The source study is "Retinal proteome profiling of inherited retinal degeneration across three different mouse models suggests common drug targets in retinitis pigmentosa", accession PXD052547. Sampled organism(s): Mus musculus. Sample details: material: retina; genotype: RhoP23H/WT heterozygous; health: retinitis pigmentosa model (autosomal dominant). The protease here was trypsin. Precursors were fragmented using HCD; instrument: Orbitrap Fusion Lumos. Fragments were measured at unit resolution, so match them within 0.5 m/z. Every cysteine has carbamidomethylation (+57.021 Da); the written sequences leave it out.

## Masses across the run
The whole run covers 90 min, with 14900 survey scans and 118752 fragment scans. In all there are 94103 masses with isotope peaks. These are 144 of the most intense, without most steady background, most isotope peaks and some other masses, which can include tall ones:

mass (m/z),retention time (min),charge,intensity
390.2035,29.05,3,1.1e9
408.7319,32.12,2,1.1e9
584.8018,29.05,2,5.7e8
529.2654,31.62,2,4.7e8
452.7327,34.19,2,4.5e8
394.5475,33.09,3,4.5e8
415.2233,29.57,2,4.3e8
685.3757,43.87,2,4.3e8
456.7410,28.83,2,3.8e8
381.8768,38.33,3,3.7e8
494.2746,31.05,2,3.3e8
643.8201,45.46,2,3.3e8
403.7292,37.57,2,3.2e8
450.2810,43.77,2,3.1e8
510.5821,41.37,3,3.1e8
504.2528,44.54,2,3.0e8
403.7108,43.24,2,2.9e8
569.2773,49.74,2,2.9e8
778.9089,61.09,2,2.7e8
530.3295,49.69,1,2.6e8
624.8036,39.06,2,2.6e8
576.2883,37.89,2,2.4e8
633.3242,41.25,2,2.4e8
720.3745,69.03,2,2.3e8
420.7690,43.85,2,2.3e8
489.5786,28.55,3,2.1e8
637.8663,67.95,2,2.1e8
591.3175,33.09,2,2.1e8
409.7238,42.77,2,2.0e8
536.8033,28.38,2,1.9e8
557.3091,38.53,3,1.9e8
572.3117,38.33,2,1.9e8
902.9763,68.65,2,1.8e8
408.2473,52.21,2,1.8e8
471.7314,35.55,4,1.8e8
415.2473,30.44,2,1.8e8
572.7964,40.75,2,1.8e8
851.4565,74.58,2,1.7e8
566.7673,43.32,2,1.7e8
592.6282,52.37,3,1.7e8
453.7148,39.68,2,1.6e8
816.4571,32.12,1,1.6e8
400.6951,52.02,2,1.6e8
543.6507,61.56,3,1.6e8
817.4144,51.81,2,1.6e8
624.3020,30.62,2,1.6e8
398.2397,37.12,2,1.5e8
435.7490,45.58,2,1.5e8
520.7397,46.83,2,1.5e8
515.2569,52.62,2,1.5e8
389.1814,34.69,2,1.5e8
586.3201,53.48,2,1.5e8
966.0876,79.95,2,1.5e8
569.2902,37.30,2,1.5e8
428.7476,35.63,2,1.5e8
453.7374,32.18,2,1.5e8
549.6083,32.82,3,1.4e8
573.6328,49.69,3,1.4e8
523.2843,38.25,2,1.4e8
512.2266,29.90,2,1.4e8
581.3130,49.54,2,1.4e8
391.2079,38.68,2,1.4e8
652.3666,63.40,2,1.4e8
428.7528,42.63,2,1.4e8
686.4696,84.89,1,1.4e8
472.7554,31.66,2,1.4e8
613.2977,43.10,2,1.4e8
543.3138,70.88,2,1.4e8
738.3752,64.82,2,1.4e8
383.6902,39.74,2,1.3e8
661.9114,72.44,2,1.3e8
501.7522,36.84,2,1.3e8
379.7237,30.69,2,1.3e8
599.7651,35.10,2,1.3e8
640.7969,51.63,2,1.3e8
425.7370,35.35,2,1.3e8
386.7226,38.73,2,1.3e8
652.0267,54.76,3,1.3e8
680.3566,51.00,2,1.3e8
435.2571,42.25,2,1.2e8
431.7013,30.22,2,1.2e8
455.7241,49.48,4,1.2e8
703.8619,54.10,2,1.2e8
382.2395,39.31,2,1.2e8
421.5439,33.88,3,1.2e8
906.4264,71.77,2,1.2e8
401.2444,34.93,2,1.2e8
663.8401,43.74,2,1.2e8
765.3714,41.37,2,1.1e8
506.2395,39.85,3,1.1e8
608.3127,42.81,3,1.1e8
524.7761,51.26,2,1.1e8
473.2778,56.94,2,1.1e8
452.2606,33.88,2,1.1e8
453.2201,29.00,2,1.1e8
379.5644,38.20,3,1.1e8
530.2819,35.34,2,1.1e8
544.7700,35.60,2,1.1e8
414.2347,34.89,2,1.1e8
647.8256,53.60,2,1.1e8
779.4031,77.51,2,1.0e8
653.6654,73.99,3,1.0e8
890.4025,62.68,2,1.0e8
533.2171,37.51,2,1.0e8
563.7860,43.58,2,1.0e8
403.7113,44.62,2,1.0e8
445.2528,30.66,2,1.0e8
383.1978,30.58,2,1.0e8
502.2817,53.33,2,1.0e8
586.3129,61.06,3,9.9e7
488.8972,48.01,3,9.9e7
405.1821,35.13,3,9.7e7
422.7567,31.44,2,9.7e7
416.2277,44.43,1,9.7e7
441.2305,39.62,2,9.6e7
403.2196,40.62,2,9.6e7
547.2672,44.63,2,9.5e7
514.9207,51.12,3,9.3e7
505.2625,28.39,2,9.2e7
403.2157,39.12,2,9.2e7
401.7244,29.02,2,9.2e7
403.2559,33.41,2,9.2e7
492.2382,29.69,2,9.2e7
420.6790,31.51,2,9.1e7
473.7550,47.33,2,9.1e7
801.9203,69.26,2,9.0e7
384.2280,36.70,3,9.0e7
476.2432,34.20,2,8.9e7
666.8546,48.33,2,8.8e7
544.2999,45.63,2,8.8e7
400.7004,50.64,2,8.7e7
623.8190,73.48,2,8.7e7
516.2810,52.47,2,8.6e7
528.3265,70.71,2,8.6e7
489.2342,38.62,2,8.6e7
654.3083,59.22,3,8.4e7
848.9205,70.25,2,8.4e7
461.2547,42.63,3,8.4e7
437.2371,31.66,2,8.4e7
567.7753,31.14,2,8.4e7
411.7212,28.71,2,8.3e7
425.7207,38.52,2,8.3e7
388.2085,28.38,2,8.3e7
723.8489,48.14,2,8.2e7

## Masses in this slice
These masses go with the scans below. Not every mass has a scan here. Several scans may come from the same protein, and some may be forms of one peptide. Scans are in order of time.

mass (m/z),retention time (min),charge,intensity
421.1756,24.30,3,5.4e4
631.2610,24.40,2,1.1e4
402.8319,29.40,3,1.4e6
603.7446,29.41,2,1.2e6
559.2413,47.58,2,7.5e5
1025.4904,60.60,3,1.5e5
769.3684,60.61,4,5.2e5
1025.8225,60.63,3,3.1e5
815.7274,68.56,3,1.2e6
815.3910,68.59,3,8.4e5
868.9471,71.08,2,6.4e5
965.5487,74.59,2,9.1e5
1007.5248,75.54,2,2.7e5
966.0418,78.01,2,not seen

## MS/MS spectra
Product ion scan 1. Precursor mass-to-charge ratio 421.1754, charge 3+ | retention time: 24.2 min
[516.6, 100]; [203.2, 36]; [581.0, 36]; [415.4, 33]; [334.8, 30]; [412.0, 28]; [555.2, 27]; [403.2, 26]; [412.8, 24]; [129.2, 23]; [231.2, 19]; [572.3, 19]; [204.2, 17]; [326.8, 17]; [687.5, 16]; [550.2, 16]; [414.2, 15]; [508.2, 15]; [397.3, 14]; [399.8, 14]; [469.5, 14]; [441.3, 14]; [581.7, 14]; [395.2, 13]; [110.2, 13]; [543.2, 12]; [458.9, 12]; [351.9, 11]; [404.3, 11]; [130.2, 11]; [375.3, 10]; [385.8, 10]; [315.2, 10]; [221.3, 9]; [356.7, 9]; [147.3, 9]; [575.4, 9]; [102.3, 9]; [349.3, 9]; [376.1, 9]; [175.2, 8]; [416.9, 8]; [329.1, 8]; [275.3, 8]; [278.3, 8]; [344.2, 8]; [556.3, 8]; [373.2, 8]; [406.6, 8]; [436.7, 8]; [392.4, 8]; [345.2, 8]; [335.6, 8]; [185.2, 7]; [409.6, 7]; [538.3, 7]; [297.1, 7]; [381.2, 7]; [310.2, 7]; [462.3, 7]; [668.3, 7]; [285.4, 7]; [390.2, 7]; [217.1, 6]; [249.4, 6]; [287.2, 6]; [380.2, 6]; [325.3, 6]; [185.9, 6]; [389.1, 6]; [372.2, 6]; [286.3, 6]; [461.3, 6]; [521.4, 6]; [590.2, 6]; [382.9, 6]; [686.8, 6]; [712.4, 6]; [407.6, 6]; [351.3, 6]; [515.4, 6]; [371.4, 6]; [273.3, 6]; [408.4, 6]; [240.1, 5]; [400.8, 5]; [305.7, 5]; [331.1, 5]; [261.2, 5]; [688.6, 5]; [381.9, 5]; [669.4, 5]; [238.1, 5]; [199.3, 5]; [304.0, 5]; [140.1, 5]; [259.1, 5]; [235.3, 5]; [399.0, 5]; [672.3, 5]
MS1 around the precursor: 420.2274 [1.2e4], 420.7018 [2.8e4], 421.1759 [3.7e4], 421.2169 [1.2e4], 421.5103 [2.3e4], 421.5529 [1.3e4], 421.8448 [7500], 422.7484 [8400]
Assignment: TEDTQHCGEGK [almost certain]
Protein: Sodium-coupled neutral amino acid transporter 3 (Slc38a3, Q9DCP2)
Peak labels: Imm-H = 110.2, y1-H2O = 129.2, y1 = 147.3, a2 = 203.2, b2 = 231.2, y3-H2O = 315.2, y6^2 = 344.2, b6^2 = 356.7, y4 = 390.2, parent-H2O^3 = 415.4, y8^2 = 458.9, y9^2 = 516.6, y5 = 550.2, b5 = 575.4, y10^2 = 581.0, y6 = 687.5, y6 M+1 = 688.6, b6 = 712.4

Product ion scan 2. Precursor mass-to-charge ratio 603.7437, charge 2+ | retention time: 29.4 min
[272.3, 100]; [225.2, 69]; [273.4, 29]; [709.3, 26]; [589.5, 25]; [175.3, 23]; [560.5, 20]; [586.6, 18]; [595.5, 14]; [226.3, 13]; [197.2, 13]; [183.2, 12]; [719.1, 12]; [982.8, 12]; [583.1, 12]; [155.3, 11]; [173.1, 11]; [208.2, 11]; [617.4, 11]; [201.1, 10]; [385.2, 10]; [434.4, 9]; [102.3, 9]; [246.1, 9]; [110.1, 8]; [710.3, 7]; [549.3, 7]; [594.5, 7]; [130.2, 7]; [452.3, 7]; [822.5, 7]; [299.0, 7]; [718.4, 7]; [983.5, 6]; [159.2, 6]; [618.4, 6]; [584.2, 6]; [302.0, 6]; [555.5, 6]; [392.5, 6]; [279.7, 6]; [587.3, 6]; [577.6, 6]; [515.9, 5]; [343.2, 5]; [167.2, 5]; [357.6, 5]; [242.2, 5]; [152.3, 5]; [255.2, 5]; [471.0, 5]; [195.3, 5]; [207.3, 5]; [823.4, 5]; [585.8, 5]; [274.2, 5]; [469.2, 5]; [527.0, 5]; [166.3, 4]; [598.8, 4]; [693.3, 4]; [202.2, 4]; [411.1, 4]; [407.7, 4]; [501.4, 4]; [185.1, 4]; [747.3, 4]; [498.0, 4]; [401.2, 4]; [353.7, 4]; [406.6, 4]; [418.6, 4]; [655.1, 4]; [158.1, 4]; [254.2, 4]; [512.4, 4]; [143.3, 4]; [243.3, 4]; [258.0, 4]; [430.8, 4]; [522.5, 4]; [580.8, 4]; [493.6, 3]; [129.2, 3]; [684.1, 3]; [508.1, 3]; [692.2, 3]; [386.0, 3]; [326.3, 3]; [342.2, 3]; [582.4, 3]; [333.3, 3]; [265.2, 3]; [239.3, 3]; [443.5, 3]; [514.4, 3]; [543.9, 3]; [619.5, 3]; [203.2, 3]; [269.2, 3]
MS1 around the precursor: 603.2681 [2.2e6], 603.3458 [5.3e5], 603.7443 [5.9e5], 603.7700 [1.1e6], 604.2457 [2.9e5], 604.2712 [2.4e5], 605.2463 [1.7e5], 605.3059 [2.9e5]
Assignment: SHCICMNER [almost certain]
Protein: Alpha-2-macroglobulin-P (A2m, Q6GQT1)
Peak labels: Imm-H = 110.1, y1 = 175.3, a2 = 197.2, b2-H2O = 207.3, b2 = 225.2, b3 = 385.2, b3 M+1 = 386.0, y3-NH3 = 401.2, y4 = 549.3, y8^2 = 560.5, y5 = 709.3, y5 M+1 = 710.3, y6 = 822.5, y6 M+1 = 823.4

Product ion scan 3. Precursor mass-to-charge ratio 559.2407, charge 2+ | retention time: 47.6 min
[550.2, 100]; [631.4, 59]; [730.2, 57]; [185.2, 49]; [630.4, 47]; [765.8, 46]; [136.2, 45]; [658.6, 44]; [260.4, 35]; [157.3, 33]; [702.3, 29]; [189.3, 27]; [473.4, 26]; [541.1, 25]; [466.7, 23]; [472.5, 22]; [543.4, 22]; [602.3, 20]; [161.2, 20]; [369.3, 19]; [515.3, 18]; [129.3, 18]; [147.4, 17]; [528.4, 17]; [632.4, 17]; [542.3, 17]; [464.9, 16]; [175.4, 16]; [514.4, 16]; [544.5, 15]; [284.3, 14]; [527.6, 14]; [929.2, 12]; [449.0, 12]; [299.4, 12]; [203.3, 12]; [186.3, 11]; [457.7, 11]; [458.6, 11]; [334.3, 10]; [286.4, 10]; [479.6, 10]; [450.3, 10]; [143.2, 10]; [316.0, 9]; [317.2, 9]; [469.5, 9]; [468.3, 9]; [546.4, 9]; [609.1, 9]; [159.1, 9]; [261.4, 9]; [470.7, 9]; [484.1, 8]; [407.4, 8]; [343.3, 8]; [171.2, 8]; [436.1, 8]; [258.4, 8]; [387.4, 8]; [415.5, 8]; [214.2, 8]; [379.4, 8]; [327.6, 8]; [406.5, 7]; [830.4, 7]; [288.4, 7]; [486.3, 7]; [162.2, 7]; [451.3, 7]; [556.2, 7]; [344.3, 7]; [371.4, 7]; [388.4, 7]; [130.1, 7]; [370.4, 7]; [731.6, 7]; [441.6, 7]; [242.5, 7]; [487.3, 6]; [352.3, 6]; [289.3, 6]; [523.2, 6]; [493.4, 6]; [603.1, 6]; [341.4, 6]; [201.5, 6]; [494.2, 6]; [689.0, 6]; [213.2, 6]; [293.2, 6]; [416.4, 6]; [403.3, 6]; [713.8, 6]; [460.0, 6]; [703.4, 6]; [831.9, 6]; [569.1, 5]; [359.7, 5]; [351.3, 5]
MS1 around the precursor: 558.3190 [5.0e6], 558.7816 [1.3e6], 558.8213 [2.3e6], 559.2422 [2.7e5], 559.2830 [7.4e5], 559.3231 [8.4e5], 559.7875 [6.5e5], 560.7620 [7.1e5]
Assignment: DSNVCYGFR [highly likely]
Protein: Alpha-2-macroglobulin-P (A2m, Q6GQT1)
Peak labels: Imm-Y = 136.2, y1-H2O = 157.3, b2-H2O = 185.2, parent-H2O^2 = 550.2, y5 = 702.3, y5 M+1 = 703.4

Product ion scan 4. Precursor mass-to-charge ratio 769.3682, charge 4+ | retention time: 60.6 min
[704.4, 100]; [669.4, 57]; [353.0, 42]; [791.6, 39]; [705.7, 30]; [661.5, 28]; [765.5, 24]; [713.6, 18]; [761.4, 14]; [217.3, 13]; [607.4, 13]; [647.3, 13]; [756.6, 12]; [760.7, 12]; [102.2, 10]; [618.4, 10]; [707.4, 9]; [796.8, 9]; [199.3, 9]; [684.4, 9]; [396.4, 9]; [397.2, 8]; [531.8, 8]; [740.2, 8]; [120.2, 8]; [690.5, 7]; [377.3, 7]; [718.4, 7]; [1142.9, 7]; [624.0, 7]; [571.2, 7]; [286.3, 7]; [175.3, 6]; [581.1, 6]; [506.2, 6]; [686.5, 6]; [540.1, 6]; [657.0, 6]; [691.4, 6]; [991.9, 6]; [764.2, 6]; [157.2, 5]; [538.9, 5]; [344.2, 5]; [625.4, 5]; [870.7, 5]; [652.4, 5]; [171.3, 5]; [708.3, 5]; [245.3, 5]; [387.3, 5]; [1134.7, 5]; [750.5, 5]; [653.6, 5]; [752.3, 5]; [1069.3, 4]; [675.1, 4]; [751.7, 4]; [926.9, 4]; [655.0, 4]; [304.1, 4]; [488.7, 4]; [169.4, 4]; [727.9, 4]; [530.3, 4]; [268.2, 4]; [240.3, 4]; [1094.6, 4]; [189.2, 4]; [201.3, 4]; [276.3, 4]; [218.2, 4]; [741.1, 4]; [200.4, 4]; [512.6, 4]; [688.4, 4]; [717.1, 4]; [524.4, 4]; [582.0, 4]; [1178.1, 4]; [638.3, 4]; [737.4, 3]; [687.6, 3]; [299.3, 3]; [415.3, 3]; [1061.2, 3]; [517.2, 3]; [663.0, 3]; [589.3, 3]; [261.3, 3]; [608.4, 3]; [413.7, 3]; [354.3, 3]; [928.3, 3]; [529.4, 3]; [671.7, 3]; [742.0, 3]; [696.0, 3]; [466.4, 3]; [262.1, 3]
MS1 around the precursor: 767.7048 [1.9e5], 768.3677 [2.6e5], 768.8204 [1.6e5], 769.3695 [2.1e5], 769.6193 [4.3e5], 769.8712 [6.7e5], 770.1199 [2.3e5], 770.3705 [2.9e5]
Assignment: IPAAYHLVSQGHMDAFLESSESPTETTR [almost certain]
Protein: Alpha-2-macroglobulin-P (A2m, Q6GQT1)
Peak labels: Imm-F = 120.2, y1 = 175.3, y2 = 276.3, y6^2 or b4 = 353.0, y3 = 377.3, y7^2 = 396.4, y4 = 506.2, y5 = 607.4, y5 M+1 = 608.4, b17^3 = 618.4, b18^3 = 661.5, y6-H2O = 686.5, y6-H2O M+1 = 687.6, y6 = 704.4, b14^2 = 760.7, y7 = 791.6, b15^2 = 796.8, y10 = 1094.6

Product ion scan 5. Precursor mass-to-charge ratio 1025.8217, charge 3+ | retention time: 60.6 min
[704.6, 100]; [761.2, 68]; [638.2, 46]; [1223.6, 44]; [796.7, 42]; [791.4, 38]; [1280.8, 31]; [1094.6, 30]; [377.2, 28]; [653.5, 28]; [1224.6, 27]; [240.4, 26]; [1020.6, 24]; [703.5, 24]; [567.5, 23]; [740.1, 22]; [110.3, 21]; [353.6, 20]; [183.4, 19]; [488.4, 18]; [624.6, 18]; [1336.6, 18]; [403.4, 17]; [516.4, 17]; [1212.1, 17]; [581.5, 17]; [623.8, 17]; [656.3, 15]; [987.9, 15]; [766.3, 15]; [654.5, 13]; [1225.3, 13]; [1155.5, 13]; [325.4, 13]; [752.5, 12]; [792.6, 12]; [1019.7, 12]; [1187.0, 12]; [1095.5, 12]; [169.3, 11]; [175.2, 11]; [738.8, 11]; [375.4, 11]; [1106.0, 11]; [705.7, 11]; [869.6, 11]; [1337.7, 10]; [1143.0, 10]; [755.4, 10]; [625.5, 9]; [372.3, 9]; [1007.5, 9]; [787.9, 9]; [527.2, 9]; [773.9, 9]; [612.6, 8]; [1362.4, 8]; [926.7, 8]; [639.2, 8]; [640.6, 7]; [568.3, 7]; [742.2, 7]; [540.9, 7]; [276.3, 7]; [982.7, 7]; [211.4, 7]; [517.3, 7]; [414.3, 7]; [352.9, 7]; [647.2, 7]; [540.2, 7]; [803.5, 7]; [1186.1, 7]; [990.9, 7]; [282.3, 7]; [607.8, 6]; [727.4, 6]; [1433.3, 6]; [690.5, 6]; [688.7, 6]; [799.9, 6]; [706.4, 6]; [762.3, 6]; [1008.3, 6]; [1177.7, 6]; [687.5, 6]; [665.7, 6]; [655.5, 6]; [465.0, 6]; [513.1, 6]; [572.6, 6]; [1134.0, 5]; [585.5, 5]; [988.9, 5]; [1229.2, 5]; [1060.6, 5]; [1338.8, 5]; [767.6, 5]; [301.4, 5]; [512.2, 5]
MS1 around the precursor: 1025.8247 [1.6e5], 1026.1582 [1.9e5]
Compared with scan 4, the neutral mass is about 1.00 Da heavier. Recurring here: that scan's b14^2, b15^2, y1, y2, y3, y6, y7 and y10.
Assignment: IPAAYHLVSQ[+0.9840]GHMDAFLESSESPTETTR [more likely than not]; IPAAYHLVSQGHMDAFLESSESPTETTR isolated at M+1 [less likely]
The extra dalton could be deamidation or an isotope peak.
Protein: Alpha-2-macroglobulin-P (A2m, Q6GQT1)
Peak labels under the best match: Imm-H = 110.3, y1 = 175.2, b2 = 211.4, y2 = 276.3, b3 = 282.3, y6^2 = 352.9, y3 = 377.2, y4-H2O or a5 = 488.4, b5 = 516.4, b5 M+1 = 517.3, y11^2 or b17-H2O^3 = 612.6, b12^2 = 638.2, b6 = 653.5, b6 M+1 = 654.5, y6 = 704.6, y6 M+1 = 705.7, b14-H2O^2 = 752.5, b14^2 = 761.2, b7 = 766.3, b15-H2O^2 = 787.9, y7 = 791.4, y7 M+1 = 792.6, b15^2 = 796.7, y9 = 1007.5, y10 = 1094.6, y10 M+1 = 1095.5, y20^2 = 1106.0, b21^2 = 1143.0, y21^2 = 1155.5, b22-H2O^2 = 1177.7, b22^2 = 1187.0, y22^2 = 1212.1, y11 = 1223.6, y11 M+1 = 1224.6, y23^2 = 1280.8, y12 = 1336.6, y12 M+1 = 1337.7, y24^2 = 1362.4, y26^2 = 1433.3

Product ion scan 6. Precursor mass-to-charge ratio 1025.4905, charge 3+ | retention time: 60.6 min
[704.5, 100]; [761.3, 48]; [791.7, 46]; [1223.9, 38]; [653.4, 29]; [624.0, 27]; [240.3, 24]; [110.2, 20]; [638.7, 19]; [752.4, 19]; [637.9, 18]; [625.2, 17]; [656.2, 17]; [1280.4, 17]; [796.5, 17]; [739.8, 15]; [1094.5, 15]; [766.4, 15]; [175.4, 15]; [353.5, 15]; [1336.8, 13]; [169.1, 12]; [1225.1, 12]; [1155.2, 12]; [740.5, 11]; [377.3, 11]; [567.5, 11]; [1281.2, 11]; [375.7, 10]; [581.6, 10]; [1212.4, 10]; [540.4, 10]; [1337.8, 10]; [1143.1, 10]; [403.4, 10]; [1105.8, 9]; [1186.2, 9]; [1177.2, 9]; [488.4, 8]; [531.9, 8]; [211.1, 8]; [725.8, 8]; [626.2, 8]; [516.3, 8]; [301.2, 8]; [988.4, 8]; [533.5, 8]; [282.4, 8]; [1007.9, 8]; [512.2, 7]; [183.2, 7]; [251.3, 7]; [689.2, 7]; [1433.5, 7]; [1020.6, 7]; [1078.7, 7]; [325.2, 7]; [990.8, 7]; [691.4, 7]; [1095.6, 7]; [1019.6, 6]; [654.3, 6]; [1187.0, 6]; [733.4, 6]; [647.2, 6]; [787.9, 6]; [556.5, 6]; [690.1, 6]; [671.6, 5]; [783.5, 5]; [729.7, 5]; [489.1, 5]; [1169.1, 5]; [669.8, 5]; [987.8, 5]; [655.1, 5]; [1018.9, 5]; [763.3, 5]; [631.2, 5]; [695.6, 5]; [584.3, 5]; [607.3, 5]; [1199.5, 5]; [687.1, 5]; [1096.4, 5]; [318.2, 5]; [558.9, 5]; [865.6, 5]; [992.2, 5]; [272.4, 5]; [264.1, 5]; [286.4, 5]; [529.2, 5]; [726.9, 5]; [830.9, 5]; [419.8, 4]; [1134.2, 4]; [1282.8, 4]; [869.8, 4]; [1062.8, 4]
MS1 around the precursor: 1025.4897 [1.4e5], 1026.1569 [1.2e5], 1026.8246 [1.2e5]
Same neutral mass as scan 4, at another charge and at about the same time. Shared peaks include scan 4's b15^2, y1, y3, y6, y7 and y10.
Assignment: IPAAYHLVSQGHMDAFLESSESPTETTR [almost certain]
Protein: Alpha-2-macroglobulin-P (A2m, Q6GQT1)
Peak labels: Imm-H = 110.2, y1 = 175.4, b2 = 211.1, b3 = 282.4, b4 = 353.5, y3 = 377.3, y4-H2O or a5 = 488.4, b12^2 = 637.9, b6 = 653.4, b6 M+1 = 654.3, y6 = 704.5, b14^2 = 761.3, b7 = 766.4, y7 = 791.7, b15^2 = 796.5, b8 = 865.6, y10 = 1094.5, y10 M+1 = 1095.6, y20^2 = 1105.8, y21^2 = 1155.2, b22-H2O^2 = 1177.2, b22^2 = 1186.2, y11 = 1223.9, y11 M+1 = 1225.1, y23^2 = 1280.4, y12 = 1336.8, y12 M+1 = 1337.8

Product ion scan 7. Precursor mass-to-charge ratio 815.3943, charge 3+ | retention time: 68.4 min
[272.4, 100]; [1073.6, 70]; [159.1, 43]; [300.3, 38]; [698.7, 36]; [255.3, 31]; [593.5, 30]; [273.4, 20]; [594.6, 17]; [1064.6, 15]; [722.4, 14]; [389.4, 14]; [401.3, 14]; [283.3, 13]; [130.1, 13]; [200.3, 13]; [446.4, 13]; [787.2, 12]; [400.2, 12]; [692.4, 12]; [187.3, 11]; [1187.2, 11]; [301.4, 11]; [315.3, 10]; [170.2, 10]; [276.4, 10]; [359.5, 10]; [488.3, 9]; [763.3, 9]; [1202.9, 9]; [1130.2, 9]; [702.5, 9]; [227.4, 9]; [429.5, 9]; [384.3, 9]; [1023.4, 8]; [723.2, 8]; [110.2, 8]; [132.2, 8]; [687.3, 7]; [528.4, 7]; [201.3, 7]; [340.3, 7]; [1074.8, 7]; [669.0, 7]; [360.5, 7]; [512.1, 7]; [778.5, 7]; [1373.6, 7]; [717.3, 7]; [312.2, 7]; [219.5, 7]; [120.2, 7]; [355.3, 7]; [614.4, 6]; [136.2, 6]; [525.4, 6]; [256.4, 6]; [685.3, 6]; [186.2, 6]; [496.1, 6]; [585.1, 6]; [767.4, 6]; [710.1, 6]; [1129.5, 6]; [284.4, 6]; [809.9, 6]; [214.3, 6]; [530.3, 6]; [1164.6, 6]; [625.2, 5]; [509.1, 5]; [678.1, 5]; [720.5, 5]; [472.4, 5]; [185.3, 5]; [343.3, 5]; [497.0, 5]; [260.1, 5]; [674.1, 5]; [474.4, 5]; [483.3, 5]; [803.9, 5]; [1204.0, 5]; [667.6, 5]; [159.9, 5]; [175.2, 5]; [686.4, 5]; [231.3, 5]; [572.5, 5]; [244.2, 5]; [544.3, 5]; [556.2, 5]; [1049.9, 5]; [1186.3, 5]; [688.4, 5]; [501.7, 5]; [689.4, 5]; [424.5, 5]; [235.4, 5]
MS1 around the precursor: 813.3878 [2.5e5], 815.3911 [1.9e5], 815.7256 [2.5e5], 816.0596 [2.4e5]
Assignment: WLTEENVEAWHTANAVFSPSR [almost certain]
Protein: Alpha-2-macroglobulin-P (A2m, Q6GQT1)
Peak labels: Imm-H = 110.2, Imm-F = 120.2, Imm-W = 159.1, y1 = 175.2, a2 = 272.4, b2 = 300.3, b3-NH3 = 384.3, b3 = 401.3, y4 = 446.4, y5 = 593.5, y6 = 692.4, b11^2 = 698.7, y13^2 = 722.4, y14^2 = 787.2

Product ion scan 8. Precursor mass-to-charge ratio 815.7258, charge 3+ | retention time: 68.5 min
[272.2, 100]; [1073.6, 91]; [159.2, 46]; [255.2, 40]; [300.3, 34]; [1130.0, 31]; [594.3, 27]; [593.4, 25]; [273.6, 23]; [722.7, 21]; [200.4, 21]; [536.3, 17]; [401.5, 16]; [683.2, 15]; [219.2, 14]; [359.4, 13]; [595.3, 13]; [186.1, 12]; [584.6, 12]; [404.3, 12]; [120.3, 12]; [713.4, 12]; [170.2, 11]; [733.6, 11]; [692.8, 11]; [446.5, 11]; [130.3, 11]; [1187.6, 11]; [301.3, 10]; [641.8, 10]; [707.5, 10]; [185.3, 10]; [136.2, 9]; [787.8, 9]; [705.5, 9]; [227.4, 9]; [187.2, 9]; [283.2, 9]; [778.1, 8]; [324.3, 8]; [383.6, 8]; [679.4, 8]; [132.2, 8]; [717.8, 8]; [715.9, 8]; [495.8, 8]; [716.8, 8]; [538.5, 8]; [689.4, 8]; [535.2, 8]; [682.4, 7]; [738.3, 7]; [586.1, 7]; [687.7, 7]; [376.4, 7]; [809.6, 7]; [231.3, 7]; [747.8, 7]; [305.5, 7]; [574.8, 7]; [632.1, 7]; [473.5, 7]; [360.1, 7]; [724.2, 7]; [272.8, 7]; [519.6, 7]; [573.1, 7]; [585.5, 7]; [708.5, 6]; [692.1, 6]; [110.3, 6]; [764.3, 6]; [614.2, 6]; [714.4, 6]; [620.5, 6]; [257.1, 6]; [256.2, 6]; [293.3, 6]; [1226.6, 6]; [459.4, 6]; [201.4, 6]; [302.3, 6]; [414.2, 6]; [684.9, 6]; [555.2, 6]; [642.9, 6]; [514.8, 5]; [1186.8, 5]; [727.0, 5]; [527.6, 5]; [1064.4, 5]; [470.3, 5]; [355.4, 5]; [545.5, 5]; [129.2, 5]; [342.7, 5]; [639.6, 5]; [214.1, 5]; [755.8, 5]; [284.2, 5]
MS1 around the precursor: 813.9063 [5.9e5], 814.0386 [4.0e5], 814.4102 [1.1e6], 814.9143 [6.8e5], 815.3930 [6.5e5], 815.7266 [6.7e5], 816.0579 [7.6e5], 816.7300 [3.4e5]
Compared with scan 7, the neutral mass is about 0.99 Da heavier. Recurring here: scan 7's b2, b3, y4, y5 and y6.
Assignment: WLTEENVEAWHTAN[+0.9840]AVFSPSR [more likely than not]
Protein: Alpha-2-macroglobulin-P (A2m, Q6GQT1), if the peptide is right
Peak labels: Imm-H = 110.3, Imm-F = 120.3, Imm-W = 159.2, a2 = 272.2, b2 = 300.3, y3 = 359.4, b3 = 401.5, y4 = 446.5, y5 = 593.4, y11^2 = 594.3, y12^2 = 687.7, y6 = 692.8, y14^2 = 787.8, y19^2 = 1073.6, y20^2 = 1130.0, y11 = 1187.6

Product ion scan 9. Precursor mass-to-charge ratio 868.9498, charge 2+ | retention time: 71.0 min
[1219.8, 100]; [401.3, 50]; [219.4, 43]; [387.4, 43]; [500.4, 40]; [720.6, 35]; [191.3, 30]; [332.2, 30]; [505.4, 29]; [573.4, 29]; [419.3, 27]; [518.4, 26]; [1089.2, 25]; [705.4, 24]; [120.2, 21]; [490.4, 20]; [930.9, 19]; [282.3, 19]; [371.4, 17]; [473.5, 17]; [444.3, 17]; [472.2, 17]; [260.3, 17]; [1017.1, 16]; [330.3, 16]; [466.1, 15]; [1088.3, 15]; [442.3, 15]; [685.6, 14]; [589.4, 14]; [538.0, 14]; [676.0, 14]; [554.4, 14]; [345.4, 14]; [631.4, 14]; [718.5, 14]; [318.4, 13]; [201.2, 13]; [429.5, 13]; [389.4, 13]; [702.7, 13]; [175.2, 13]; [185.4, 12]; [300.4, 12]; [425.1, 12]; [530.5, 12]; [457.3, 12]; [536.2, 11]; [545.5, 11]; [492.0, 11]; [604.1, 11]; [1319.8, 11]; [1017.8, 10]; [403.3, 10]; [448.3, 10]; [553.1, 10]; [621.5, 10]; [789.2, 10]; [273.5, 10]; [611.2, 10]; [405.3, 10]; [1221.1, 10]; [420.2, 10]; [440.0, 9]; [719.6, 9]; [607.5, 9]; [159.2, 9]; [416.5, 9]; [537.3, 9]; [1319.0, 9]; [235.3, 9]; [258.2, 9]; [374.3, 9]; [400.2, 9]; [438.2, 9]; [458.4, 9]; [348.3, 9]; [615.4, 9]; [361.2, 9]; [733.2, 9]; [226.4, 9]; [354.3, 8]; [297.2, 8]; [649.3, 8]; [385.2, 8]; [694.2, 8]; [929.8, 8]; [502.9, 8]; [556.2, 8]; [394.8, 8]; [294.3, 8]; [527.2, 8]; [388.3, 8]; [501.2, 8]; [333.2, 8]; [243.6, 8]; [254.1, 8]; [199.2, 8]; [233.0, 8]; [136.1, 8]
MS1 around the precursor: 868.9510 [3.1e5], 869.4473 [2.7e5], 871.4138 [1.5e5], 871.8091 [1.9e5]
Assignment: AFLSVMASPQSLCGLR [almost certain]
Protein: Alpha-2-macroglobulin-P (A2m, Q6GQT1)
Peak labels: Imm-F = 120.2, y1 = 175.2, a2 = 191.3, b2-H2O = 201.2, b2 = 219.4, b3 = 332.2, y3 = 345.4, b4-H2O = 401.3, b4 = 419.3, b4 M+1 = 420.2, y8^2 = 466.1, a5 = 490.4, b5-H2O = 500.4, y4 = 505.4, b5 = 518.4, a6 = 621.5, b6-H2O = 631.4, b6 = 649.3, y6 = 705.4, b7 = 720.6, y9 = 1017.8, y11 = 1219.8

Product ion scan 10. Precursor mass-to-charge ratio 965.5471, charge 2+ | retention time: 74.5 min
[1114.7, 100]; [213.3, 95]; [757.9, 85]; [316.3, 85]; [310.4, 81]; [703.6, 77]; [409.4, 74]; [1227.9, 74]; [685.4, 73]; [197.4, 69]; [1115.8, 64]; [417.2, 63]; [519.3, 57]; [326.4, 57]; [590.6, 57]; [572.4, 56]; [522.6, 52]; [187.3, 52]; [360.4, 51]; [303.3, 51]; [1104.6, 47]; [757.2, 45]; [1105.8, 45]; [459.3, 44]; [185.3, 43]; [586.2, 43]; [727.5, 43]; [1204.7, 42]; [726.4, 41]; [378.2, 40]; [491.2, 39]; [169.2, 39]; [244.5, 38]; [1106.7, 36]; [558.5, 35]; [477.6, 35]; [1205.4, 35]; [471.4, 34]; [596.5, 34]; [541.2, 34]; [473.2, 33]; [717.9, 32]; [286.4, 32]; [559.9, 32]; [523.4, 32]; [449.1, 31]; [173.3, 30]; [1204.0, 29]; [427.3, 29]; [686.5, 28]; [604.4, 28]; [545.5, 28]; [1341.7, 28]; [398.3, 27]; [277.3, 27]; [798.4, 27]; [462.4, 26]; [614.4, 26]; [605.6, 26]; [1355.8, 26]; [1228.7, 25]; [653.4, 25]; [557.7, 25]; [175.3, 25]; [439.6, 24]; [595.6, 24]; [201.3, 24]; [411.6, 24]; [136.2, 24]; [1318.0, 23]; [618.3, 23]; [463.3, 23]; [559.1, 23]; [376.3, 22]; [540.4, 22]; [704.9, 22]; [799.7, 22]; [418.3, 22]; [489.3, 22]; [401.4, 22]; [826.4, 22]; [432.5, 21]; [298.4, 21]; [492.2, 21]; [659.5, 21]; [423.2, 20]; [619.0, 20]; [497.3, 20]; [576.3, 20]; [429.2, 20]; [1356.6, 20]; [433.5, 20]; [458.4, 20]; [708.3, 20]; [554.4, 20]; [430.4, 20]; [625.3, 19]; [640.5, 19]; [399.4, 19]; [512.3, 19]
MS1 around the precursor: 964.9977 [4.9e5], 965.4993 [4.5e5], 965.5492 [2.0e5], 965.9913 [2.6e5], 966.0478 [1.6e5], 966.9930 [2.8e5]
Assignment: LVLYTILPNGEVVGDTVK [almost certain]
Protein: Alpha-2-macroglobulin-P (A2m, Q6GQT1)
Peak labels: Imm-Y = 136.2, a2 = 185.3, b2 = 213.3, a3 = 298.4, b3 = 326.4, y4 = 462.4, b4-H2O = 471.4, b4 = 489.3, y5 = 519.3, b5-H2O = 572.4, b5 = 590.6, y12^2 = 614.4, b6 = 703.6, y11 = 1114.7, y11 M+1 = 1115.8, y12 = 1227.9, y12 M+1 = 1228.7

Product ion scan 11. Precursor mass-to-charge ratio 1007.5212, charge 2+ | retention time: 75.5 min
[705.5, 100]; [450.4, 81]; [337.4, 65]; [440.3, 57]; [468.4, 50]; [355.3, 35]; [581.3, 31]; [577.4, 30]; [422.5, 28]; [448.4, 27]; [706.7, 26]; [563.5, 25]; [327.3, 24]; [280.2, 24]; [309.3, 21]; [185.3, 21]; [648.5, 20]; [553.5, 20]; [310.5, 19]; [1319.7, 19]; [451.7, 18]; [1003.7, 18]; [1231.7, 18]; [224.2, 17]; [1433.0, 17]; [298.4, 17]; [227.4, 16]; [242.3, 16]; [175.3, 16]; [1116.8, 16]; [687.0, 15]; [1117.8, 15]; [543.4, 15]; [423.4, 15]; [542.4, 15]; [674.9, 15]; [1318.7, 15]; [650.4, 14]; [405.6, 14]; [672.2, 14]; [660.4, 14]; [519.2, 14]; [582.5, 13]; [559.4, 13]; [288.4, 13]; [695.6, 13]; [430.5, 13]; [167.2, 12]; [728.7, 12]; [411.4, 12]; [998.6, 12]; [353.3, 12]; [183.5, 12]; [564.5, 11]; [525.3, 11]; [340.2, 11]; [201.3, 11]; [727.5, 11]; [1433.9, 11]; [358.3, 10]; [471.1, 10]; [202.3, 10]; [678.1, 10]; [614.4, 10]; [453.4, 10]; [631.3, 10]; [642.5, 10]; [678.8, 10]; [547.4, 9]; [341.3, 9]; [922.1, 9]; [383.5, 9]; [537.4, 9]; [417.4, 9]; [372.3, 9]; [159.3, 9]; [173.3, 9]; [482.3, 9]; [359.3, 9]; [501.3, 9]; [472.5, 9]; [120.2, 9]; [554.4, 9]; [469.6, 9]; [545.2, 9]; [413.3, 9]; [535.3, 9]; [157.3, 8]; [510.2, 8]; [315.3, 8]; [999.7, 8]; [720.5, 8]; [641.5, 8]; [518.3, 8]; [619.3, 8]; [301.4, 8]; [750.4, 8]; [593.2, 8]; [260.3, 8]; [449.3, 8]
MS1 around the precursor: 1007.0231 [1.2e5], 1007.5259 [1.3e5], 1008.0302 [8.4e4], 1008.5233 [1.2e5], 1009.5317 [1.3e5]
Assignment: IGPSILNSDLANLGAECLR isolated at M+1 [highly likely]; IGPSILN[+0.9840]SDLANLGAECLR [less likely]
Protein: Ribulose-phosphate 3-epimerase (Rpe, Q8VEE0)
Peak labels under the best match: y1-H2O = 157.3, y1 = 175.3, y2 = 288.4, a4 = 327.3, b4-H2O = 337.4, b4 = 355.3, y3 = 448.4, y3 M+1 = 449.3, b5-H2O = 450.4, b5 = 468.4, b5 M+1 = 469.6, a6 = 553.5, b6-H2O = 563.5, b6-H2O M+1 = 564.5, y4 = 577.4, y5 = 648.5, b7 = 695.6, y6 = 705.5, y6 M+1 = 706.7, y9 = 1003.7, y10 = 1116.8, y11 = 1231.7, y12 = 1318.7, y13 = 1433.0, y13 M+1 = 1433.9

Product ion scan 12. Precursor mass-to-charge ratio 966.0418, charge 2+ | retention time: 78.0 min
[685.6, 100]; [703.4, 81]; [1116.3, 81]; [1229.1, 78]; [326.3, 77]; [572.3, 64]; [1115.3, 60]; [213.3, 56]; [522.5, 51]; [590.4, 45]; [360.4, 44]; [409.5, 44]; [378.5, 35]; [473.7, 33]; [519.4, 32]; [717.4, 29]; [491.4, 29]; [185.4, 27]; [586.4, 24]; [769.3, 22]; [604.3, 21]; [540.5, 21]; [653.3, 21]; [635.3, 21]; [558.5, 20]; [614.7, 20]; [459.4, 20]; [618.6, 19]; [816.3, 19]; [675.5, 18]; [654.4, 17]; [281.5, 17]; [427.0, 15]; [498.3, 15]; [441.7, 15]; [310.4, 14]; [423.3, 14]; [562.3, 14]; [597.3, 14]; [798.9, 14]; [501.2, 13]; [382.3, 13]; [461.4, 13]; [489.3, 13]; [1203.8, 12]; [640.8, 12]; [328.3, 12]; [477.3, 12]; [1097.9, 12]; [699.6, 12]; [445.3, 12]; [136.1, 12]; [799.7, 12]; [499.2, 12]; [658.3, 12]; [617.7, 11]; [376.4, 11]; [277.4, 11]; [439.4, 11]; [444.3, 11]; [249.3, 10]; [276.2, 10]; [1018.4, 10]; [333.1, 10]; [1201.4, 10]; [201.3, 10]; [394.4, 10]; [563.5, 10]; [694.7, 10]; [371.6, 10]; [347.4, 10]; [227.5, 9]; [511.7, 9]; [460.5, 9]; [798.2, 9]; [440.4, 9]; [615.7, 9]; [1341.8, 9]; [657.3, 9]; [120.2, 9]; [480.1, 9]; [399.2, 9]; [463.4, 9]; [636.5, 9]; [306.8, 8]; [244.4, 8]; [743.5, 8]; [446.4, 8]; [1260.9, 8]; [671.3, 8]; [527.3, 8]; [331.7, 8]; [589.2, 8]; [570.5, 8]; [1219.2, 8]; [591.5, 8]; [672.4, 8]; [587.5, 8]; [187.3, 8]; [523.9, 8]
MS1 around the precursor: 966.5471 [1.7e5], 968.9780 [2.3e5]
Against scan 10, the neutral mass is about 0.99 Da heavier. Recurring here: scan 10's b2, b3, b4, b5, b6 and y5.
Assignment: LVLYTILPN[+0.9840]GEVVGDTVK [highly likely]
Protein: Alpha-2-macroglobulin-P (A2m, Q6GQT1)
Peak labels: Imm-Y = 136.1, b2 = 213.3, b3 = 326.3, y3 = 347.4, y4-H2O = 444.3, y4-NH3 = 445.3, a4 = 461.4, b4 = 489.3, y5 = 519.4, y11^2 = 558.5, b5-H2O = 572.3, b5 = 590.4, b5 M+1 = 591.5, a6 = 675.5, b6-H2O = 685.6, b6 = 703.4, y7 = 717.4, y10 = 1018.4, y11 = 1115.3, y13 = 1341.8

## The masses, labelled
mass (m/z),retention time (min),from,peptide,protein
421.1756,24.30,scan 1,TEDTQHCGEGK,Slc38a3
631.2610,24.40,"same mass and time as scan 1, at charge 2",TEDTQHCGEGK,Slc38a3
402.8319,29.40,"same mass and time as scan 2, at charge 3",SHCICMNER,A2m
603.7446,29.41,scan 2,SHCICMNER,A2m
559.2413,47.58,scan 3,DSNVCYGFR,A2m
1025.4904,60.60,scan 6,IPAAYHLVSQGHMDAFLESSESPTETTR,A2m
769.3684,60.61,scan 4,IPAAYHLVSQGHMDAFLESSESPTETTR,A2m
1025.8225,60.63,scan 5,IPAAYHLVSQ[+0.9840]GHMDAFLESSESPTETTR (uncertain),A2m
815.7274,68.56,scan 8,WLTEENVEAWHTAN[+0.9840]AVFSPSR (uncertain),"A2m, if the peptide is right"
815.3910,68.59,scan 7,WLTEENVEAWHTANAVFSPSR,A2m
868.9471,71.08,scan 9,AFLSVMASPQSLCGLR,A2m
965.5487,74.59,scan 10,LVLYTILPNGEVVGDTVK,A2m
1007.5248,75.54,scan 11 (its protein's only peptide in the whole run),IGPSILNSDLANLGAECLR isolated at M+1 (modification uncertain),Rpe (rests on one peptide)
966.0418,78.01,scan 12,LVLYTILPN[+0.9840]GEVVGDTVK,A2m

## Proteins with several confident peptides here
- Scans 2, 3, 4, 5, 6, 7, 9, 10 and 12: 6 peptides of Alpha-2-macroglobulin-P (A2m, Q6GQT1). These scans cover residues 433-462, 546-563, 589-604, 705-732 and 845-853 of its 1474 residues. Scan 8 may belong here too.